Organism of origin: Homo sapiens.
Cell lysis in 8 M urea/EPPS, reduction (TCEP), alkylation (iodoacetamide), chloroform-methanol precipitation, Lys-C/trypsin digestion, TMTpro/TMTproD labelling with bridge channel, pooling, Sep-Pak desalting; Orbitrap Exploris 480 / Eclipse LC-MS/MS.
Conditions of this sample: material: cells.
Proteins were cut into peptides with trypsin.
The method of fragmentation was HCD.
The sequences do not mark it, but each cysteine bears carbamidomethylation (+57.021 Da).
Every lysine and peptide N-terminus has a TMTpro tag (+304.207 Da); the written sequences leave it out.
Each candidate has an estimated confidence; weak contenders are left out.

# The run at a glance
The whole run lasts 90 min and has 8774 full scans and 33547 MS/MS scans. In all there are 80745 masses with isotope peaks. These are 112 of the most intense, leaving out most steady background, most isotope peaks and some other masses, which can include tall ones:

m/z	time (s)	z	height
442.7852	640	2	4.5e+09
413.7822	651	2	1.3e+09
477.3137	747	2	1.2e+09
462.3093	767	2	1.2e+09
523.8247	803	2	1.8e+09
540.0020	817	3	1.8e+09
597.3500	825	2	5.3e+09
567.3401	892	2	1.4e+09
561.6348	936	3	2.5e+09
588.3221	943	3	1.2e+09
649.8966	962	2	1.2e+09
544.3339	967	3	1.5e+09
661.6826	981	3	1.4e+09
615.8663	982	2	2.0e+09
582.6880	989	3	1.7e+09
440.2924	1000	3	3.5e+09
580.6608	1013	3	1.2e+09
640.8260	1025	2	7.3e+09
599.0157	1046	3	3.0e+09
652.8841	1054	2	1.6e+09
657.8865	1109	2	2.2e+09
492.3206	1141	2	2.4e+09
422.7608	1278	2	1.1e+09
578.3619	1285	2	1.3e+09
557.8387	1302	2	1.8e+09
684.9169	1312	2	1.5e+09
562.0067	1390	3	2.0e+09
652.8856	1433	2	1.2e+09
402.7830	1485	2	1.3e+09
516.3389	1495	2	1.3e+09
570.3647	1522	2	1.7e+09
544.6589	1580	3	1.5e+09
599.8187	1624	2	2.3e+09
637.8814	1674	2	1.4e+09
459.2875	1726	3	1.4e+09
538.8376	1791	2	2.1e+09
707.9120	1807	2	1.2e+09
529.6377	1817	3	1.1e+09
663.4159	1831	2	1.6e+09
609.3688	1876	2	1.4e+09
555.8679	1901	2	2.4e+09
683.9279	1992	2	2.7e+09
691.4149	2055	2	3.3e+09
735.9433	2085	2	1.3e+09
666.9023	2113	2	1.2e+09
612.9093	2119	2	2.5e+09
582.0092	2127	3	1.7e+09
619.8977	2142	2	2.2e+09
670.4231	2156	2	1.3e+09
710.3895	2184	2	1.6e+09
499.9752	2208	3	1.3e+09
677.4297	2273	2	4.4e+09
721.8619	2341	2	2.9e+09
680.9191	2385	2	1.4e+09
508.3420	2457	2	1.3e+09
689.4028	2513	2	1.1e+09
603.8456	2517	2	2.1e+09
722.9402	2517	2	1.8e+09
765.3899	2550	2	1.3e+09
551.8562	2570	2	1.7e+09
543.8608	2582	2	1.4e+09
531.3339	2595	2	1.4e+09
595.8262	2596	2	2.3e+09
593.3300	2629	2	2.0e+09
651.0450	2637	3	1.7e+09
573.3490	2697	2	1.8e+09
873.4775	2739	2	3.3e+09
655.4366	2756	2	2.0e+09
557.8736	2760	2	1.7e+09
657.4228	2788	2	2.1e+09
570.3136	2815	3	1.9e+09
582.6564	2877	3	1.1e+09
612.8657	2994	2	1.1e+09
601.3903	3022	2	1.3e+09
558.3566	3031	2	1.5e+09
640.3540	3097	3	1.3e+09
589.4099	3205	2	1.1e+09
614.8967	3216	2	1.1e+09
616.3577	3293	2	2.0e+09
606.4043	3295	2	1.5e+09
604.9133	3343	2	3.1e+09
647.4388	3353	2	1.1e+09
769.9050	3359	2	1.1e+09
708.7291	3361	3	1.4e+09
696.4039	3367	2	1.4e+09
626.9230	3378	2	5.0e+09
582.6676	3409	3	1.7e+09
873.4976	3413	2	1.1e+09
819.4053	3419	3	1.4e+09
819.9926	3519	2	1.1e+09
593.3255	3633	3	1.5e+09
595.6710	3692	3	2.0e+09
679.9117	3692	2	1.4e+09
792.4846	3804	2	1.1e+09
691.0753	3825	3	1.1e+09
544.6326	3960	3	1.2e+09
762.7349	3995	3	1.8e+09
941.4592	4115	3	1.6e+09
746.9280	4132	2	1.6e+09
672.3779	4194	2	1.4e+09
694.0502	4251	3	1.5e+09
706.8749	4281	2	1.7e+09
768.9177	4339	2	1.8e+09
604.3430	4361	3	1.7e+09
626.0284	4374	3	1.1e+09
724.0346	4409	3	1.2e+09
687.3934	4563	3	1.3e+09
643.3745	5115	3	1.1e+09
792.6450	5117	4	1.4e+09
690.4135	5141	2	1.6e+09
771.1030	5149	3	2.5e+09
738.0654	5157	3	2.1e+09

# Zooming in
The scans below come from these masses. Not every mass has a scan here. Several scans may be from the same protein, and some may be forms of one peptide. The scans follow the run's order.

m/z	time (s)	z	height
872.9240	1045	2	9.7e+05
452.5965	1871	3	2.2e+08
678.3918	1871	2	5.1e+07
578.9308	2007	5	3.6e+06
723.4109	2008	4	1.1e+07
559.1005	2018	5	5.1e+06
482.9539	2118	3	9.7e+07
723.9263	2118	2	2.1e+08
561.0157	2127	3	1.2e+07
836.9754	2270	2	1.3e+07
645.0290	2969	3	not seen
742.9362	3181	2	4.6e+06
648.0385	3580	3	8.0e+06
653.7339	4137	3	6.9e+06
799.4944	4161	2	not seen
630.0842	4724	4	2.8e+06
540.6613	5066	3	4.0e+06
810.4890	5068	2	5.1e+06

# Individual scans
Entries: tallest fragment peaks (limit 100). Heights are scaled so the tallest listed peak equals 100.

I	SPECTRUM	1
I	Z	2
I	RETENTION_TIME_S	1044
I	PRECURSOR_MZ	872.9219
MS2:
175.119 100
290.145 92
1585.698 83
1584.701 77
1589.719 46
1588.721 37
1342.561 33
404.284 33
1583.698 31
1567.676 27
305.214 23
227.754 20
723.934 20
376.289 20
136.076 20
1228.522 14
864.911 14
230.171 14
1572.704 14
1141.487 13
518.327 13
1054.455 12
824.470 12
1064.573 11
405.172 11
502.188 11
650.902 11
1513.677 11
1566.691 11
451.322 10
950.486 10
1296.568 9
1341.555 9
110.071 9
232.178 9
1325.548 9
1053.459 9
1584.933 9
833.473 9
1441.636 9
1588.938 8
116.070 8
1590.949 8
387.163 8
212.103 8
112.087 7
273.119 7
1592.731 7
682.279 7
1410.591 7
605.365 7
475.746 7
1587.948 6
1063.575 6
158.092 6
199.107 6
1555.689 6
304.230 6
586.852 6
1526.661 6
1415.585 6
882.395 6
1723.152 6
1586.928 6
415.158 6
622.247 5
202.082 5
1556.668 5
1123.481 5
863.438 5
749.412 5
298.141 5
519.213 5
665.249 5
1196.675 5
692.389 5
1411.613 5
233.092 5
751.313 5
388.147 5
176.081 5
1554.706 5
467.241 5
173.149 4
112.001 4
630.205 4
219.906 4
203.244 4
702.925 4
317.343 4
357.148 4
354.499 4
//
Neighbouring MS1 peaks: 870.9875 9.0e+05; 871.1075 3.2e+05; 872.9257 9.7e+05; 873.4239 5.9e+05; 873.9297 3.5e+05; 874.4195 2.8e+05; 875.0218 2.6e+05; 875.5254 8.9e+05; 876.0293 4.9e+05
Identified fragments: [(175.119, "y1 +R"), (290.145, "y2 +D"), (405.172, "y3 +D"), (519.213, "y4 +N"), (682.279, "y5 +Y"), (882.395, "y7 +SL"), (1053.459, "y9 +GN"), (1341.555, "y12 +NSS"), (404.284, "b1 +V"), (518.327, "b2 +N"), (692.389, "b4 +SS"), (749.412, "b5 +G"), (950.486, "b7 +NS"), (1063.575, "b8 +L"), (158.092, "y1-17"), (273.119, "y2-17"), (387.163, "y3-18"), (388.147, "y3-17"), (502.188, "y4-17"), (665.249, "y5-17"), (376.289, "a1"), (112.087, "immonium R-17"), (136.076, "immonium Y"), (305.214, "intact tag")]
Likeliest peptide: VNSSGNSLYNDDR, high, 99%

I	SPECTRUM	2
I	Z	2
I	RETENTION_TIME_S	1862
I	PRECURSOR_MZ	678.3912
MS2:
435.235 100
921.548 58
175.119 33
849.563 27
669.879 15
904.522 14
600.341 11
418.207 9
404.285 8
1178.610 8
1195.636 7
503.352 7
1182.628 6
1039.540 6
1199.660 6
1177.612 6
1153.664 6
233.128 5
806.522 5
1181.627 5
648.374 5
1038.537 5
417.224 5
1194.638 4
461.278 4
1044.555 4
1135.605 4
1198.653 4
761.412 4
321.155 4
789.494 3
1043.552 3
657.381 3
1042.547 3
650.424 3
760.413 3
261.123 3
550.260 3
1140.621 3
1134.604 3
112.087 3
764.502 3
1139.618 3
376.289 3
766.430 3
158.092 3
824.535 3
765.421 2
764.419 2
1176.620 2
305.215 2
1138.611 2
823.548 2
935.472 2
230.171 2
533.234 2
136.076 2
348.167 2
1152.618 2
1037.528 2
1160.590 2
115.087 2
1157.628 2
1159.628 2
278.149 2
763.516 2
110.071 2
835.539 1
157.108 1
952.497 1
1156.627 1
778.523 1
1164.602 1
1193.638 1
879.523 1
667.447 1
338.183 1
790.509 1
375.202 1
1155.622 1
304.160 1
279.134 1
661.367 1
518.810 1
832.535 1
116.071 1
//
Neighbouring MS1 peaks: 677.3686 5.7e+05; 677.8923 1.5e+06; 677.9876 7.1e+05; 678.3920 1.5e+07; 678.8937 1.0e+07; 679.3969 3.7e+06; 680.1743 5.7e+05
Identified fragments: [(175.119, "y1 +R"), (338.183, "y2 +Y"), (435.235, "y3 +P"), (550.260, "y4 +D"), (952.497, "y7 +VFR"), (404.285, "b1 +V"), (503.352, "b2 +V"), (650.424, "b3 +F"), (806.522, "b4 +R"), (921.548, "b5 +D"), (461.278, "b5^2"), (157.108, "y1-18"), (158.092, "y1-17"), (321.155, "y2-17"), (417.224, "y3-18"), (418.207, "y3-17"), (533.234, "y4-17"), (935.472, "y7-17"), (789.494, "b4-17"), (904.522, "b5-17"), (376.289, "a1"), (778.523, "a4"), (669.879, "parent-17^2"), (233.128, "int PY-28"), (261.123, "int PY"), (112.087, "immonium R-17"), (136.076, "immonium Y"), (305.215, "intact tag")]
Likeliest peptide: VVFRDPYR, high, 99%

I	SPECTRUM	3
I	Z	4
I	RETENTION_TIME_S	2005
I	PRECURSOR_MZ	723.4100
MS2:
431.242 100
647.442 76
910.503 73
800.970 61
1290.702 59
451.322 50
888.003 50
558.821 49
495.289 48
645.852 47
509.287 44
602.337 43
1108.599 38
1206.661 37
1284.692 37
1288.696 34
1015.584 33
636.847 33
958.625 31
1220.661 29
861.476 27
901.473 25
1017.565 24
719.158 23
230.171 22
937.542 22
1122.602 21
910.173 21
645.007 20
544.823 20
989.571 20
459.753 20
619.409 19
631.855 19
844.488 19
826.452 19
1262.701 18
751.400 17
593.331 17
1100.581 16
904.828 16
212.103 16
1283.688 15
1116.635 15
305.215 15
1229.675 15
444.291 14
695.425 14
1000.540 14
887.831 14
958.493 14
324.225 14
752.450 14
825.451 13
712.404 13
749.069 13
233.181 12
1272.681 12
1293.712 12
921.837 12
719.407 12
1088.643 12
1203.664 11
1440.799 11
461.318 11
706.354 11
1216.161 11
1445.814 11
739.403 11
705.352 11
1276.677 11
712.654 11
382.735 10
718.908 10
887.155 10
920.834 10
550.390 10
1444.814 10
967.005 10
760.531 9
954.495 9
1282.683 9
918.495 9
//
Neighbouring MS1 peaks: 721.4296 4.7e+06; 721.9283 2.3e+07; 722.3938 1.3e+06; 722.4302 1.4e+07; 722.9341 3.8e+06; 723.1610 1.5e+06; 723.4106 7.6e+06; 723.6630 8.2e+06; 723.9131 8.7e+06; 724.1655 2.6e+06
Identified fragments: [(451.322, "y1 +K"), (550.390, "y2 +V"), (647.442, "y3 +P"), (324.225, "y3^2"), (760.531, "y4 +L"), (958.625, "y6 +PT"), (695.425, "y10^2"), (752.450, "y11^2 +N"), (800.970, "y12^2 +P"), (844.488, "y13^2 +S"), (888.003, "y14^2 +S"), (937.542, "y15^2 +V"), (1015.584, "y17^2 +GV"), (461.318, "b1 +R"), (861.476, "b5"), (431.242, "b5^2"), (918.495, "b6 +G"), (459.753, "b6^2"), (1017.565, "b7 +V"), (509.287, "b7^2"), (1116.635, "b8 +V"), (558.821, "b8^2"), (1203.664, "b9 +S"), (602.337, "b9^2"), (1290.702, "b10 +S"), (645.852, "b10^2"), (751.400, "b12^2 +PN"), (967.005, "b16^2"), (645.007, "b16^3"), (1122.602, "b19^2 +PTL"), (1220.661, "b21^2 +PV"), (1206.661, "y21-18^2"), (901.473, "b6-17"), (1000.540, "b7-17"), (593.331, "b9-18^2"), (1272.681, "b10-18"), (636.847, "b10-18^2"), (958.493, "b16-17^2"), (989.571, "a7"), (1088.643, "a8"), (1262.701, "a10"), (718.908, "parent-18^4"), (719.158, "parent-17^4"), (1445.814, "parent^2"), (212.103, "int PN"), (305.215, "intact tag"), (719.407, "parent-17^4 iso1")]
Likeliest peptide: RPTSN(deam)GVVSSPNSTSRPTLPVK, fairly high, 95%

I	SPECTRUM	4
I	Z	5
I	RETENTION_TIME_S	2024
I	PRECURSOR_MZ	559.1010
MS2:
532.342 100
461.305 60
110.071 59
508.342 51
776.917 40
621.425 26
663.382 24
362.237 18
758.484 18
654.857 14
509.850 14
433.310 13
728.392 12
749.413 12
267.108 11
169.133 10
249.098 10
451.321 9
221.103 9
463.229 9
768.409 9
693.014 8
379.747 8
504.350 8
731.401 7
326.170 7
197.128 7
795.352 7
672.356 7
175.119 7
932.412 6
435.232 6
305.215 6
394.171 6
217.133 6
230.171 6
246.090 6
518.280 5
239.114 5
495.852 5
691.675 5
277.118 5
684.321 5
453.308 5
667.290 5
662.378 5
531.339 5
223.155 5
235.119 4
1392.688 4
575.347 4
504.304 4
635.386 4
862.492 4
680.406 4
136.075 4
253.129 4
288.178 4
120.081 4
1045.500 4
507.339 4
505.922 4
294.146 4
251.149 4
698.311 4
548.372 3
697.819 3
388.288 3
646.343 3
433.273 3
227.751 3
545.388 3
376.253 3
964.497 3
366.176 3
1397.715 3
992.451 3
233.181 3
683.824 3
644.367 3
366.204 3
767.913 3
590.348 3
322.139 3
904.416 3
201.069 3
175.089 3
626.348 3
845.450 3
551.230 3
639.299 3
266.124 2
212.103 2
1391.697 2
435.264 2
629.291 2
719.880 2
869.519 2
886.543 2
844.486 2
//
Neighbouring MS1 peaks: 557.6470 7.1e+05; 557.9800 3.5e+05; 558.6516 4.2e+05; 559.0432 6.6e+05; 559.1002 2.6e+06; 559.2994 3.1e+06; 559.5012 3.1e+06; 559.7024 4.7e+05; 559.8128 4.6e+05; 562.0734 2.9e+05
Identified fragments: [(451.321, "y1 +K"), (508.342, "y2 +G"), (621.425, "y3 +I"), (758.484, "y4 +H"), (379.747, "y4^2"), (886.543, "y5 +Q"), (626.348, "y9^2"), (654.857, "y10^2 +G"), (728.392, "y11^2 +F"), (776.917, "y12^2 +P"), (518.280, "y12^3"), (845.450, "y13^2 +H"), (672.356, "y16^3 +PVE"), (362.237, "b1 +G"), (461.305, "b2 +V"), (532.342, "b3 +A"), (663.382, "b4 +M"), (869.519, "y5-17"), (435.264, "y5-17^2"), (646.343, "y10-17^2"), (719.880, "y11-17^2"), (768.409, "y12-17^2"), (433.310, "a2"), (504.350, "a3"), (635.386, "a4"), (169.133, "int PV-28"), (197.128, "int PV"), (212.103, "int NP"), (223.155, "int HI-28"), (235.119, "int HP"), (239.114, "int EH-28"), (246.090, "int MN"), (249.098, "int EH-18"), (251.149, "int HI"), (266.124, "int HQ"), (267.108, "int EH"), (326.170, "int PVE"), (366.176, "int VEH"), (463.229, "int PVEH"), (110.071, "immonium H"), (120.081, "immonium F"), (305.215, "intact tag")]
Likeliest peptide: GVAMNPVEHPFGGGNHQHIGK, high, 99%

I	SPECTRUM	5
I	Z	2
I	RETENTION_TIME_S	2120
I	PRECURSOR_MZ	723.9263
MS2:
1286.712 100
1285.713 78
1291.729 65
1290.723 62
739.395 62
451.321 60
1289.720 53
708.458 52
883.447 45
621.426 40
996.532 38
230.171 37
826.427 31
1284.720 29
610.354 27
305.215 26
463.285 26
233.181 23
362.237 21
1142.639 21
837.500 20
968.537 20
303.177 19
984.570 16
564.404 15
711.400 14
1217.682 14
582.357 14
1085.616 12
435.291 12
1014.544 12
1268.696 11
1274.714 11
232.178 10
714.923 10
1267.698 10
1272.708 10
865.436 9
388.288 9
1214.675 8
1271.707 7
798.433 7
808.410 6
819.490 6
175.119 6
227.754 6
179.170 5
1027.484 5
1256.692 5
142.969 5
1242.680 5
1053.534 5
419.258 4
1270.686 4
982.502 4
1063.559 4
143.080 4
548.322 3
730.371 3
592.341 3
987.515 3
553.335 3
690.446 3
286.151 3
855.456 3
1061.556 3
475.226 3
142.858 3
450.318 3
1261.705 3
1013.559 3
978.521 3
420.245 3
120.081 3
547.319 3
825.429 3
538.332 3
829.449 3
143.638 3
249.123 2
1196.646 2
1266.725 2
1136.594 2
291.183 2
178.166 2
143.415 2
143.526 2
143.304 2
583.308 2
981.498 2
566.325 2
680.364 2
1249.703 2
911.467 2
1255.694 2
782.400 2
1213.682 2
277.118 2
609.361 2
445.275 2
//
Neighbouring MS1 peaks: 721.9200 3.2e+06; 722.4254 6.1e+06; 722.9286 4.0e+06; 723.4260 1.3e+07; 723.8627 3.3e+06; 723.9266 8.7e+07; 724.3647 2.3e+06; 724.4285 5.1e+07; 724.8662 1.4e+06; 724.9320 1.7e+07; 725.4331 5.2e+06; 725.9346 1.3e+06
Identified fragments: [(451.321, "y1 +K"), (564.404, "y2 +L"), (621.426, "y3 +G"), (708.458, "y4 +S"), (837.500, "y5 +E"), (419.258, "y5^2"), (984.570, "y6 +F"), (1085.616, "y7 +T"), (362.237, "b1 +G"), (463.285, "b2 +T"), (610.354, "b3 +F"), (739.395, "b4 +E"), (826.427, "b5 +S"), (883.447, "b6 +G"), (996.532, "b7 +L"), (690.446, "y4-18"), (819.490, "y5-18"), (445.275, "b2-18"), (592.341, "b3-18"), (808.410, "b5-18"), (865.436, "b6-18"), (978.521, "b7-18"), (435.291, "a2"), (582.357, "a3"), (711.400, "a4"), (798.433, "a5"), (855.456, "a6"), (968.537, "a7"), (714.923, "parent-18^2"), (249.123, "int TF"), (277.118, "int FE"), (120.081, "immonium F"), (305.215, "intact tag")]
Likeliest peptide: GTFESGLK, high, 99%

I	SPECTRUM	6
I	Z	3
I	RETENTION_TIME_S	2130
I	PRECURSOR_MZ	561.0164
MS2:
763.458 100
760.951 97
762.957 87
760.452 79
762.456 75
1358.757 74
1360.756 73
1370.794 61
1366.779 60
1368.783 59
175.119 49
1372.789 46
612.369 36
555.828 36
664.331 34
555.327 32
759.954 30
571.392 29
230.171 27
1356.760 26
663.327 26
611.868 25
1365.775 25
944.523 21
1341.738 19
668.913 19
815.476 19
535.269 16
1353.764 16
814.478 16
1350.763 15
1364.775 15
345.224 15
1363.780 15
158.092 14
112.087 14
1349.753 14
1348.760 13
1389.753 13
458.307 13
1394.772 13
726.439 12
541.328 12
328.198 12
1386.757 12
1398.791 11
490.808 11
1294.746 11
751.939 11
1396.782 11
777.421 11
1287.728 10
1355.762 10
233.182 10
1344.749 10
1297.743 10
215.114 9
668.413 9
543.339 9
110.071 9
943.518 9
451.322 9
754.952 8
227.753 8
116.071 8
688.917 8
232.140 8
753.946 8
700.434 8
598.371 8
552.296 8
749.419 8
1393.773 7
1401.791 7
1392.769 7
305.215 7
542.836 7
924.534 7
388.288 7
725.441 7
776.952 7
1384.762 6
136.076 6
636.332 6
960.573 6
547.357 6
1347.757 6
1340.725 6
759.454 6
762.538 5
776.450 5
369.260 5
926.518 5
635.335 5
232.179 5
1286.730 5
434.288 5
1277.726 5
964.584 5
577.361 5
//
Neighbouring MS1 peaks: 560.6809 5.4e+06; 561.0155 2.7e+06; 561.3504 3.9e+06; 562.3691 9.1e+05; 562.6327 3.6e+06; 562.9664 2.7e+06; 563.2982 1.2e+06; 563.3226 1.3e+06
Identified fragments: [(175.119, "y1 +R"), (232.140, "y2 +G"), (345.224, "y3 +L"), (458.307, "y4 +L"), (571.392, "y5 +L"), (700.434, "y6 +E"), (814.478, "y7 +N"), (943.518, "y8 +E"), (369.260, "b1^2 +K"), (490.808, "b3^2 +EN"), (555.327, "b4^2 +E"), (611.868, "b5^2 +L"), (668.413, "b6^2 +L"), (158.092, "y1-17"), (215.114, "y2-17"), (328.198, "y3-17"), (112.087, "immonium R-17"), (305.215, "intact tag"), (555.828, "b4^2 iso1"), (612.369, "b5^2 iso1"), (668.913, "b6^2 iso1"), (815.476, "y7 iso1"), (944.523, "y8 iso1")]
Likeliest peptide: KENELLLGR at M+1, fairly high, 90%

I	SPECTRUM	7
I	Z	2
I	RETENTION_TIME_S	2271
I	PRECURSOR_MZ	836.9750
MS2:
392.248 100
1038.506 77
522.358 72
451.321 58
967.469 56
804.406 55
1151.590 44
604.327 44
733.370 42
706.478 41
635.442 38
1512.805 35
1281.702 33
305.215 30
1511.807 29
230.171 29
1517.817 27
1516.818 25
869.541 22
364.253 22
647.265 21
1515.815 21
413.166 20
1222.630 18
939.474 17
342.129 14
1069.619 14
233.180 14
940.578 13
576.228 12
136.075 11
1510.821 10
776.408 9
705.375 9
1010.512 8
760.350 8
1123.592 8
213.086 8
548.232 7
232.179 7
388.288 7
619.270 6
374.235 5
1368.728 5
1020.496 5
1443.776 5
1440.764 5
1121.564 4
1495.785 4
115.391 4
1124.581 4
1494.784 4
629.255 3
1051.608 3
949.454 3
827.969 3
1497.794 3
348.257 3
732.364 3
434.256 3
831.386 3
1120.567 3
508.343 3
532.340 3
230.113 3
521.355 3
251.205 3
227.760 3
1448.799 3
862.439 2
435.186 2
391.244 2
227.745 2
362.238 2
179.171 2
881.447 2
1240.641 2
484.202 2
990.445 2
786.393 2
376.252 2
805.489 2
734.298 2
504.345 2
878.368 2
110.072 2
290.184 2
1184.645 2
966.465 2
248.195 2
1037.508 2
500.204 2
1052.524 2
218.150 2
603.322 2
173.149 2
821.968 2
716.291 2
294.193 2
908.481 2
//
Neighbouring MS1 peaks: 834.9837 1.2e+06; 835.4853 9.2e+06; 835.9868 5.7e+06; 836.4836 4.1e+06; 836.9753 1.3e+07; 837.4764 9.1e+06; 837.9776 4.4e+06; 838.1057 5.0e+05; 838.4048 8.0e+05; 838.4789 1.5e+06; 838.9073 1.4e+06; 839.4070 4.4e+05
Identified fragments: [(451.321, "y1 +K"), (522.358, "y2 +A"), (635.442, "y3 +I"), (706.478, "y4 +A"), (869.541, "y5 +Y"), (940.578, "y6 +A"), (1069.619, "y7 +E"), (1184.645, "y8 +D"), (1281.702, "y9 +P"), (392.248, "b1 +S"), (604.327, "b3 +PD"), (733.370, "b4 +E"), (804.406, "b5 +A"), (967.469, "b6 +Y"), (1038.506, "b7 +A"), (1151.590, "b8 +I"), (1222.630, "b9 +A"), (504.345, "y2-18"), (1051.608, "y7-18"), (786.393, "b5-18"), (949.454, "b6-18"), (1020.496, "b7-18"), (364.253, "a1"), (705.375, "a4"), (776.408, "a5"), (939.474, "a6"), (1010.512, "a7"), (1123.592, "a8"), (827.969, "parent-18^2"), (213.086, "int PD"), (342.129, "int PDE"), (413.166, "int PDEA"), (435.186, "int EAYA"), (576.228, "int PDEAY"), (647.265, "int PDEAYA"), (136.075, "immonium Y"), (305.215, "intact tag")]
Likeliest peptide: SPDEAYAIAK, high, 99%

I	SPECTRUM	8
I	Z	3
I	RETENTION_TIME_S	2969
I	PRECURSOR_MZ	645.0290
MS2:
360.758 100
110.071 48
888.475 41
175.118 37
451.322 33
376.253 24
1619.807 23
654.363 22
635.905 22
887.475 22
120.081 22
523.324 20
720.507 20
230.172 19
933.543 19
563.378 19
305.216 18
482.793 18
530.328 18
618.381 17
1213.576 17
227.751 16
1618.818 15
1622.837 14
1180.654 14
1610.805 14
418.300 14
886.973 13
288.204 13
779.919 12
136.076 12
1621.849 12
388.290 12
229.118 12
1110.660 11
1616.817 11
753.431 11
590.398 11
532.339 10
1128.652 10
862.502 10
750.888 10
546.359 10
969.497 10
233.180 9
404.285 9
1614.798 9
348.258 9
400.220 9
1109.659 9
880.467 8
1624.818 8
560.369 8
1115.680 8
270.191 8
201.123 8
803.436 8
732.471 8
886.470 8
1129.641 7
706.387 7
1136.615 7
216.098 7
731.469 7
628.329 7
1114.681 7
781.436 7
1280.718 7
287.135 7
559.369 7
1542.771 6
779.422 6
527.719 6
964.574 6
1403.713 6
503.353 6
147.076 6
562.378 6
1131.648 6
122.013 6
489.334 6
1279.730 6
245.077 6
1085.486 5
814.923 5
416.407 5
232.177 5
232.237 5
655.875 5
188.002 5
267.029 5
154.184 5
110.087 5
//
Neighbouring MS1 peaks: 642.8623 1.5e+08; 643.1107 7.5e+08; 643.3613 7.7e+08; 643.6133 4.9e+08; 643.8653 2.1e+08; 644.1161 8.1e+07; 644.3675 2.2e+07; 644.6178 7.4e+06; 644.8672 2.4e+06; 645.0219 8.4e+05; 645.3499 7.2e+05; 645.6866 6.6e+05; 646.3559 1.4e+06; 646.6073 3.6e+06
Identified fragments: [(451.322, "y1 +K"), (720.507, "y3 +IR"), (360.758, "y3^2"), (964.574, "y5 +ED"), (482.793, "y5^2"), (1180.654, "y7 +TD"), (1279.730, "y8 +V"), (779.422, "y10^2 +FM"), (376.253, "b1 +A"), (523.324, "b2 +F"), (654.363, "b3 +M"), (753.431, "b4 +V"), (969.497, "b6 +TD"), (1213.576, "b8 +ED"), (590.398, "y2-17"), (348.258, "a1"), (120.081, "immonium F"), (305.216, "intact tag")]
Likeliest peptide: AFMVTDEDIRK, high, 99%

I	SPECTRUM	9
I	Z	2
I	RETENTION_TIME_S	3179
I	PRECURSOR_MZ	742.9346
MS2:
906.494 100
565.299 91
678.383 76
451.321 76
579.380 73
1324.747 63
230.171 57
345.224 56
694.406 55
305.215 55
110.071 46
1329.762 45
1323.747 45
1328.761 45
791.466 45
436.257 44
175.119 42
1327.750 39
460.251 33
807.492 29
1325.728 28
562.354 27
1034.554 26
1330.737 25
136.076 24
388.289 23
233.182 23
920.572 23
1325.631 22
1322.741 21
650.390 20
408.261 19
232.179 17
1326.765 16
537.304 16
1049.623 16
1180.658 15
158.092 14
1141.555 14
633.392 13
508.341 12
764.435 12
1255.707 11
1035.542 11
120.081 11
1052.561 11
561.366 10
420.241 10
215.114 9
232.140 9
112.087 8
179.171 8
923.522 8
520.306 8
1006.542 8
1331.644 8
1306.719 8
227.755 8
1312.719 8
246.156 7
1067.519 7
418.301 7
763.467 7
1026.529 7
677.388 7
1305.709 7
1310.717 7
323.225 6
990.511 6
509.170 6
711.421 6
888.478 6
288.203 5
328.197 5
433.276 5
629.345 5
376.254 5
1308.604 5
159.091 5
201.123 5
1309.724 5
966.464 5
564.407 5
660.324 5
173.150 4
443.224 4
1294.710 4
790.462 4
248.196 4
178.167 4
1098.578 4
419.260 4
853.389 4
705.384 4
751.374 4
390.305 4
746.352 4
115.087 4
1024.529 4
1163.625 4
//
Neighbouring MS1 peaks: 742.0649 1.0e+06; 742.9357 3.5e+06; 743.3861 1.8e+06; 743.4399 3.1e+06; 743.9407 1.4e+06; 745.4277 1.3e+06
Identified fragments: [(451.321, "y1 +K"), (579.380, "y2 +Q"), (694.406, "y3 +D"), (807.492, "y4 +L"), (920.572, "y5 +L"), (1049.623, "y6 +E"), (436.257, "b1 +M"), (565.299, "b2 +E"), (678.383, "b3 +L"), (791.466, "b4 +L"), (906.494, "b5 +D"), (1034.554, "b6 +Q"), (561.366, "y2-18"), (562.354, "y2-17"), (790.462, "y4-17"), (888.478, "b5-18"), (408.261, "a1"), (537.304, "a2"), (650.390, "a3"), (305.215, "intact tag")]
Likeliest peptide: MELLDQK, high, 99%

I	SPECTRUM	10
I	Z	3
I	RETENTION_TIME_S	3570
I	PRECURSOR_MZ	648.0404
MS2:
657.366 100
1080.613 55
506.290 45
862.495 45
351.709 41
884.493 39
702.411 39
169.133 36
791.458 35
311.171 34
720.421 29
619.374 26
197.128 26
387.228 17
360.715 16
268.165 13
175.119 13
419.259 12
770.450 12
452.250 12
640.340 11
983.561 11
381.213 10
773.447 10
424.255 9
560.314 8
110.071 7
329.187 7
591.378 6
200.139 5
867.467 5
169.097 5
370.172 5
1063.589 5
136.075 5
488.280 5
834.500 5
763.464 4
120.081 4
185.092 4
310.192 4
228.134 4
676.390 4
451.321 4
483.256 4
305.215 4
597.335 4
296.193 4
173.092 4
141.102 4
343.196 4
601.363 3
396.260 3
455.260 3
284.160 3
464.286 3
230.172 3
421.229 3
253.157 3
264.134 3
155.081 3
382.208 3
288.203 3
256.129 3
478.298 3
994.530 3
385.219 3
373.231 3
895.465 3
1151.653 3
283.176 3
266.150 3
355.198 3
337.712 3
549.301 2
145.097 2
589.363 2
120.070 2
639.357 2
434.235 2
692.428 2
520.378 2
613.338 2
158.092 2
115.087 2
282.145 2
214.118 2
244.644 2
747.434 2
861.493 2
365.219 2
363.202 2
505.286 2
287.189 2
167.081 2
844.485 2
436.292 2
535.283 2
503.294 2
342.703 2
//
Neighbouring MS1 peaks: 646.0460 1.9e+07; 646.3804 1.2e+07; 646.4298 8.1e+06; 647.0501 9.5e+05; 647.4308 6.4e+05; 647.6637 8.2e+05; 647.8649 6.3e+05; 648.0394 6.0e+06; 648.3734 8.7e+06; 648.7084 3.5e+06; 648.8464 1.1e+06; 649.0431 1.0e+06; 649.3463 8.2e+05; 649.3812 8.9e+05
Identified fragments: [(175.119, "y1 +R"), (288.203, "y2 +L"), (503.294, "y4 +TN"), (560.314, "y5 +G"), (657.366, "y6 +P"), (329.187, "y6^2"), (770.450, "y7 +L"), (884.493, "y8 +N"), (983.561, "y9 +V"), (1080.613, "y10 +P"), (1151.653, "y11 +A"), (419.259, "b1 +N"), (506.290, "b2 +S"), (619.374, "b3 +L"), (720.421, "b4 +T"), (791.458, "b5 +A"), (862.495, "b6 +A"), (158.092, "y1-17"), (385.219, "y3-17"), (639.357, "y6-18"), (640.340, "y6-17"), (867.467, "y8-17"), (434.235, "y8-17^2"), (1063.589, "y10-17"), (488.280, "b2-18"), (601.363, "b3-18"), (702.411, "b4-18"), (773.447, "b5-18"), (844.485, "b6-18"), (478.298, "a2"), (591.378, "a3"), (692.428, "a4"), (763.464, "a5"), (834.500, "a6"), (141.102, "int AP-28"), (145.097, "int TA-28"), (155.081, "int PG"), (169.097, "int AP"), (169.133, "int PV-28"), (173.092, "int TA"), (197.128, "int PV"), (200.139, "int NL-28"), (214.118, "int VN"), (228.134, "int NL"), (256.129, "int PGT"), (268.165, "int APV"), (311.171, "int PVN"), (370.172, "int PGTN"), (382.208, "int APVN"), (424.255, "int PVNL"), (483.256, "int PGTNL"), (305.215, "intact tag")]
Likeliest peptide: NSLTAAPVNLPGTNLR, high, 99%

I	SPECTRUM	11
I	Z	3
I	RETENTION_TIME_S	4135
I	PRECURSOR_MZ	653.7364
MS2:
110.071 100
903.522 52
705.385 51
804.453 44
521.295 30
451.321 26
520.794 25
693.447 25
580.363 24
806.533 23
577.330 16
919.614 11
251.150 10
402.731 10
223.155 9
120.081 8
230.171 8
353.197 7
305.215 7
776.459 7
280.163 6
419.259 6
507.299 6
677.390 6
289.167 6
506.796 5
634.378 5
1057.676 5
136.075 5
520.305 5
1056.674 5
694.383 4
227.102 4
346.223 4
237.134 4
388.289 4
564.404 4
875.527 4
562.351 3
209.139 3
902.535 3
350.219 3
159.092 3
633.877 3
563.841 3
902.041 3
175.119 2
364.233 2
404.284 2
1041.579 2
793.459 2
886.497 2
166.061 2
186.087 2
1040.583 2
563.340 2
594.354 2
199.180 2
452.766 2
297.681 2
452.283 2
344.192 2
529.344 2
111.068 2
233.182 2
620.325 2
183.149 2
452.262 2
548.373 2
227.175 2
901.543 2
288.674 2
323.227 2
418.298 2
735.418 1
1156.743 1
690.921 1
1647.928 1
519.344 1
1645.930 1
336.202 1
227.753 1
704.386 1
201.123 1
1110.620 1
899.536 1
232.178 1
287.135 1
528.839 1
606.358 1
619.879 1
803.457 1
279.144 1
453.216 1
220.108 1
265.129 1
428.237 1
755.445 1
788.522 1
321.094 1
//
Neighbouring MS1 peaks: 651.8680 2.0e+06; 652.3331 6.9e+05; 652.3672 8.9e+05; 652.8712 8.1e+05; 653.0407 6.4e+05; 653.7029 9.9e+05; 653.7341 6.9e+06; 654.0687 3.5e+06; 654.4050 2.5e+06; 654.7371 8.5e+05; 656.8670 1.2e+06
Identified fragments: [(451.321, "y1 +K"), (580.363, "y2 +E"), (693.447, "y3 +L"), (806.533, "y4 +L"), (919.614, "y5 +L"), (1056.674, "y6 +H"), (528.839, "y6^2"), (419.259, "b1 +N"), (520.305, "b2 +T"), (577.330, "b3 +G"), (705.385, "b4 +Q"), (804.453, "b5 +V"), (903.522, "b6 +V"), (1040.583, "b7 +H"), (520.794, "b7^2"), (633.877, "b9^2 +LL"), (562.351, "y2-18"), (563.340, "y2-17"), (788.522, "y4-18"), (886.497, "b6-17"), (677.390, "a4"), (776.459, "a5"), (875.527, "a6"), (186.087, "int GQ"), (199.180, "int LL-28"), (209.139, "int VH-28"), (223.155, "int HL-28"), (227.175, "int LL"), (237.134, "int VH"), (251.150, "int HL"), (287.135, "int TGQ"), (336.202, "int VVH"), (350.219, "int VHL"), (364.233, "int HLL"), (110.071, "immonium H"), (305.215, "intact tag"), (521.295, "b7^2 iso1"), (1041.579, "b7 iso1"), (1057.676, "y6 iso1")]
Likeliest peptide: NTGQVVHLLLEK, high, 99%

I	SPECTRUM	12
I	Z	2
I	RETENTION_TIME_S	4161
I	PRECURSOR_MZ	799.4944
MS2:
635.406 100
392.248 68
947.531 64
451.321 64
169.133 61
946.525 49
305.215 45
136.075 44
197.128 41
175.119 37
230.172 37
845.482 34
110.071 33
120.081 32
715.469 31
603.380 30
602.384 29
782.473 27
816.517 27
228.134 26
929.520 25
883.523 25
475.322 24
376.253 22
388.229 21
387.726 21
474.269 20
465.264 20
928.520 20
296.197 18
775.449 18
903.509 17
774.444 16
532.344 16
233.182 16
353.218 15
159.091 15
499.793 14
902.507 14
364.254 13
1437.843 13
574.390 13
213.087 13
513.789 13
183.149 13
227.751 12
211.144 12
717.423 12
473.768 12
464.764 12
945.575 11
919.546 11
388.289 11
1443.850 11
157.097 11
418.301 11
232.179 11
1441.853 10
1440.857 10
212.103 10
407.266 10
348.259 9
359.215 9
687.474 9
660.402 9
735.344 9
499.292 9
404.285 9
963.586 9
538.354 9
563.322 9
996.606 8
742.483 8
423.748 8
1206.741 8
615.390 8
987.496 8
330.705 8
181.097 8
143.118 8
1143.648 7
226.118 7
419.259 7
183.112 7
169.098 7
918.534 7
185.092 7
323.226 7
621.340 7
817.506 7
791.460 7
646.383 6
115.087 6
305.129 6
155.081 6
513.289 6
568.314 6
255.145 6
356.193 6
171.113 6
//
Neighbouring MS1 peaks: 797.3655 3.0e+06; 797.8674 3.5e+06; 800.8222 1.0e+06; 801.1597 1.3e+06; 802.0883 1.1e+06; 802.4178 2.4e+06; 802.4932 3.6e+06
Identified fragments: [(451.321, "y1 +K"), (538.354, "y2 +S"), (635.406, "y3 +P"), (782.473, "y4 +F"), (883.523, "y5 +T"), (996.606, "y6 +L"), (1206.741, "y8 +PL"), (392.248, "b1 +S"), (602.384, "b3 +PL"), (715.469, "b4 +L"), (816.517, "b5 +T"), (963.586, "b6 +F"), (945.575, "b6-18"), (364.254, "a1"), (574.390, "a3"), (687.474, "a4"), (120.081, "immonium F"), (305.215, "intact tag")]
Likeliest peptide: SPLLTFPSK, high, 99%

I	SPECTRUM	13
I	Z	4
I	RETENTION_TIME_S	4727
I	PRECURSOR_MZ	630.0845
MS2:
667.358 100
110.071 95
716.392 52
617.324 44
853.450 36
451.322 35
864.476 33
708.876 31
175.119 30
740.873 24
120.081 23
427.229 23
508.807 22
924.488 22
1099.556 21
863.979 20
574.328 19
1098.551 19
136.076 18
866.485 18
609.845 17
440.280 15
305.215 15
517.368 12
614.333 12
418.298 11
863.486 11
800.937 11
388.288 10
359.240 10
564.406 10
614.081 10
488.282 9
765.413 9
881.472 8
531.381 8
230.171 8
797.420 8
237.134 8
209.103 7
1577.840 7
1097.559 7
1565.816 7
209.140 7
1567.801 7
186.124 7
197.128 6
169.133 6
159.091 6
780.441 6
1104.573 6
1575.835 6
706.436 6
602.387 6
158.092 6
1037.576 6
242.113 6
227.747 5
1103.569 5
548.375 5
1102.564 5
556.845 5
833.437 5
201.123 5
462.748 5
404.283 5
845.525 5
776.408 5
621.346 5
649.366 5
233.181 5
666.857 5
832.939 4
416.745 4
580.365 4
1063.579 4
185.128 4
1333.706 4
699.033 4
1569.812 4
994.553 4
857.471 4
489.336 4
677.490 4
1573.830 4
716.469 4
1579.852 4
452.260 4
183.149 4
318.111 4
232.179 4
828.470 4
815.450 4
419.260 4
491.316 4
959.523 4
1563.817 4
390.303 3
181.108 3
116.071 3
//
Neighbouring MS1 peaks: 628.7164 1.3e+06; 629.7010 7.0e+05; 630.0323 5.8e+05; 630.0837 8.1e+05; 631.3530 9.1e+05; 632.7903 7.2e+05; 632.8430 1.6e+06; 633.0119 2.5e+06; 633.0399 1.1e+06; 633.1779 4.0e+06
Identified fragments: [(175.119, "y1 +R"), (359.240, "y3 +LA"), (488.282, "y4 +E"), (617.324, "y5 +E"), (716.392, "y6 +V"), (853.450, "y7 +H"), (427.229, "y7^2"), (924.488, "y8 +A"), (462.748, "y8^2"), (1037.576, "y9 +L"), (416.745, "b4^2"), (452.260, "b5^2 +A"), (508.807, "b6^2 +L"), (574.328, "b7^2 +M"), (609.845, "b8^2 +A"), (1333.706, "b9 +D"), (667.358, "b9^2"), (740.873, "b10^2 +M(ox)"), (797.420, "b11^2 +L"), (832.939, "b12^2 +A"), (158.092, "y1-17"), (815.450, "b4-17"), (614.081, "parent-64^4"), (181.108, "int AH-28"), (185.128, "int AL"), (209.103, "int AH"), (209.140, "int HV-28"), (237.134, "int HV"), (318.111, "int MAD"), (110.071, "immonium H"), (305.215, "intact tag"), (614.333, "parent-64^4 iso1"), (833.437, "b12^2 iso1")]
Likeliest peptide: RLEEALMADM(ox)LAHVEELAR, high, 98%

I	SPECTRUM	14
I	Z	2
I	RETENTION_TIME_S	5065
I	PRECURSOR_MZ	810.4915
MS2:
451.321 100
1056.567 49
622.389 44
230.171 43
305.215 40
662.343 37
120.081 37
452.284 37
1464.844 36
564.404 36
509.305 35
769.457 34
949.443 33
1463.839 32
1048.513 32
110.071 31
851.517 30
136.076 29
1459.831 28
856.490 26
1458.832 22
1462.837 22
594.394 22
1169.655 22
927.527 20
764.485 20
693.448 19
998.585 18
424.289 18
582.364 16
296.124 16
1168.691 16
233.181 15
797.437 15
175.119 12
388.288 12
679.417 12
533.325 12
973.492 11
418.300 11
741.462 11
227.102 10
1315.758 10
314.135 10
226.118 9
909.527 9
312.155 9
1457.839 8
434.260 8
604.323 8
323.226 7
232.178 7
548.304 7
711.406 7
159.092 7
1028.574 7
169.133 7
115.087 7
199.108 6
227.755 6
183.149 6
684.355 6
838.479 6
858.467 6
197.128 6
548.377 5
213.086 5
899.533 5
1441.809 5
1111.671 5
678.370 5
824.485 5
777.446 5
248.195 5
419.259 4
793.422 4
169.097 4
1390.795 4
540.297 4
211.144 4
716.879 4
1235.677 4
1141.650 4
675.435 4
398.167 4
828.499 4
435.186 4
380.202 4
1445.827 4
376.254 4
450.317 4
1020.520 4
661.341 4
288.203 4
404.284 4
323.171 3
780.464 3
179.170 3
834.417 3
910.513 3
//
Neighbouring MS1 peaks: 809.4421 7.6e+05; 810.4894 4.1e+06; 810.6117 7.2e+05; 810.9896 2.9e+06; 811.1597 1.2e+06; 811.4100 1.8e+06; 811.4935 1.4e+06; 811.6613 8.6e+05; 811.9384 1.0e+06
Identified fragments: [(451.321, "y1 +K"), (564.404, "y2 +I"), (693.448, "y3 +E"), (764.485, "y4 +A"), (851.517, "y5 +S"), (998.585, "y6 +F"), (1111.671, "y7 +L"), (1168.691, "y8 +G"), (452.284, "b1 +F"), (509.305, "b2 +G"), (622.389, "b3 +L"), (769.457, "b4 +F"), (856.490, "b5 +S"), (927.527, "b6 +A"), (1056.567, "b7 +E"), (1169.655, "b8 +I"), (675.435, "y3-18"), (838.479, "b5-18"), (424.289, "a1"), (594.394, "a3"), (741.462, "a4"), (828.499, "a5"), (899.533, "a6"), (1028.574, "a7"), (435.186, "int FSAE"), (120.081, "immonium F"), (305.215, "intact tag")]
Likeliest peptide: FGLFSAEIK, fairly high, 90%

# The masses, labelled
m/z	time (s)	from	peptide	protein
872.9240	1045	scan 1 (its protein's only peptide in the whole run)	VNSSGNSLYNDDR	AFF1 (rests on one peptide)
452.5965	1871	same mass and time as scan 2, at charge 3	VVFRDPYR	RPL8
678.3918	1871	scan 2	VVFRDPYR	RPL8
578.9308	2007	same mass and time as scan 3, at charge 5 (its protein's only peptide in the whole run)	RPTSN(deam)GVVSSPNSTSRPTLPVK	SZRD1 (rests on one peptide)
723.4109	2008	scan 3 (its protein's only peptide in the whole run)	RPTSN(deam)GVVSSPNSTSRPTLPVK	SZRD1 (rests on one peptide)
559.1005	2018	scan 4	GVAMNPVEHPFGGGNHQHIGK	RPL8
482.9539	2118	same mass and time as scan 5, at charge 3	GTFESGLK	SUCLA2
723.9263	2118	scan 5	GTFESGLK	SUCLA2
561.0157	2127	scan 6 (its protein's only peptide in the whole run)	KENELLLGR at M+1	ARID4A (rests on one peptide)
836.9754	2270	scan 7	SPDEAYAIAK	SUCLA2
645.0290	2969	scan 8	AFMVTDEDIRK	MBD3
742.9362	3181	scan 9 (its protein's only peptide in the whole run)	MELLDQK	PICK1 (rests on one peptide)
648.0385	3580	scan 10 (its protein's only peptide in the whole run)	NSLTAAPVNLPGTNLR	FLRT3 (rests on one peptide)
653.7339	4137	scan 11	NTGQVVHLLLEK	PTPN13
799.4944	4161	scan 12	SPLLTFPSK	PI4KA
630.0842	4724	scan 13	RLEEALMADM(ox)LAHVEELAR	MBD3
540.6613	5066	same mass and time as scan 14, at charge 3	FGLFSAEIK	PI4KA (or a close relative)
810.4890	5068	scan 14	FGLFSAEIK	PI4KA (or a close relative)

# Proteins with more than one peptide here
- Scans 2 and 4: 2 peptides of Large ribosomal subunit protein uL2 (RPL8, P62917). These scans cover residues 61-68 and 201-221 of its 257 residues.
- Scans 5 and 7: 2 peptides of Succinate--CoA ligase [ADP-forming] subunit beta, mitochondrial (SUCLA2, Q9P2R7). These scans cover residues 79-88 and 109-116 of its 463 residues.
- Scans 8 and 13: 2 peptides of Methyl-CpG-binding domain protein 3 (MBD3, O95983). These scans cover residues 217-227 and 238-256 of its 291 residues.
- Scans 12 and 14: 2 peptides of Phosphatidylinositol 4-kinase alpha (PI4KA, P42356). These scans cover residues 830-838 and 1264-1272 of its 2102 residues. 1 of the peptides could also come from a close relative.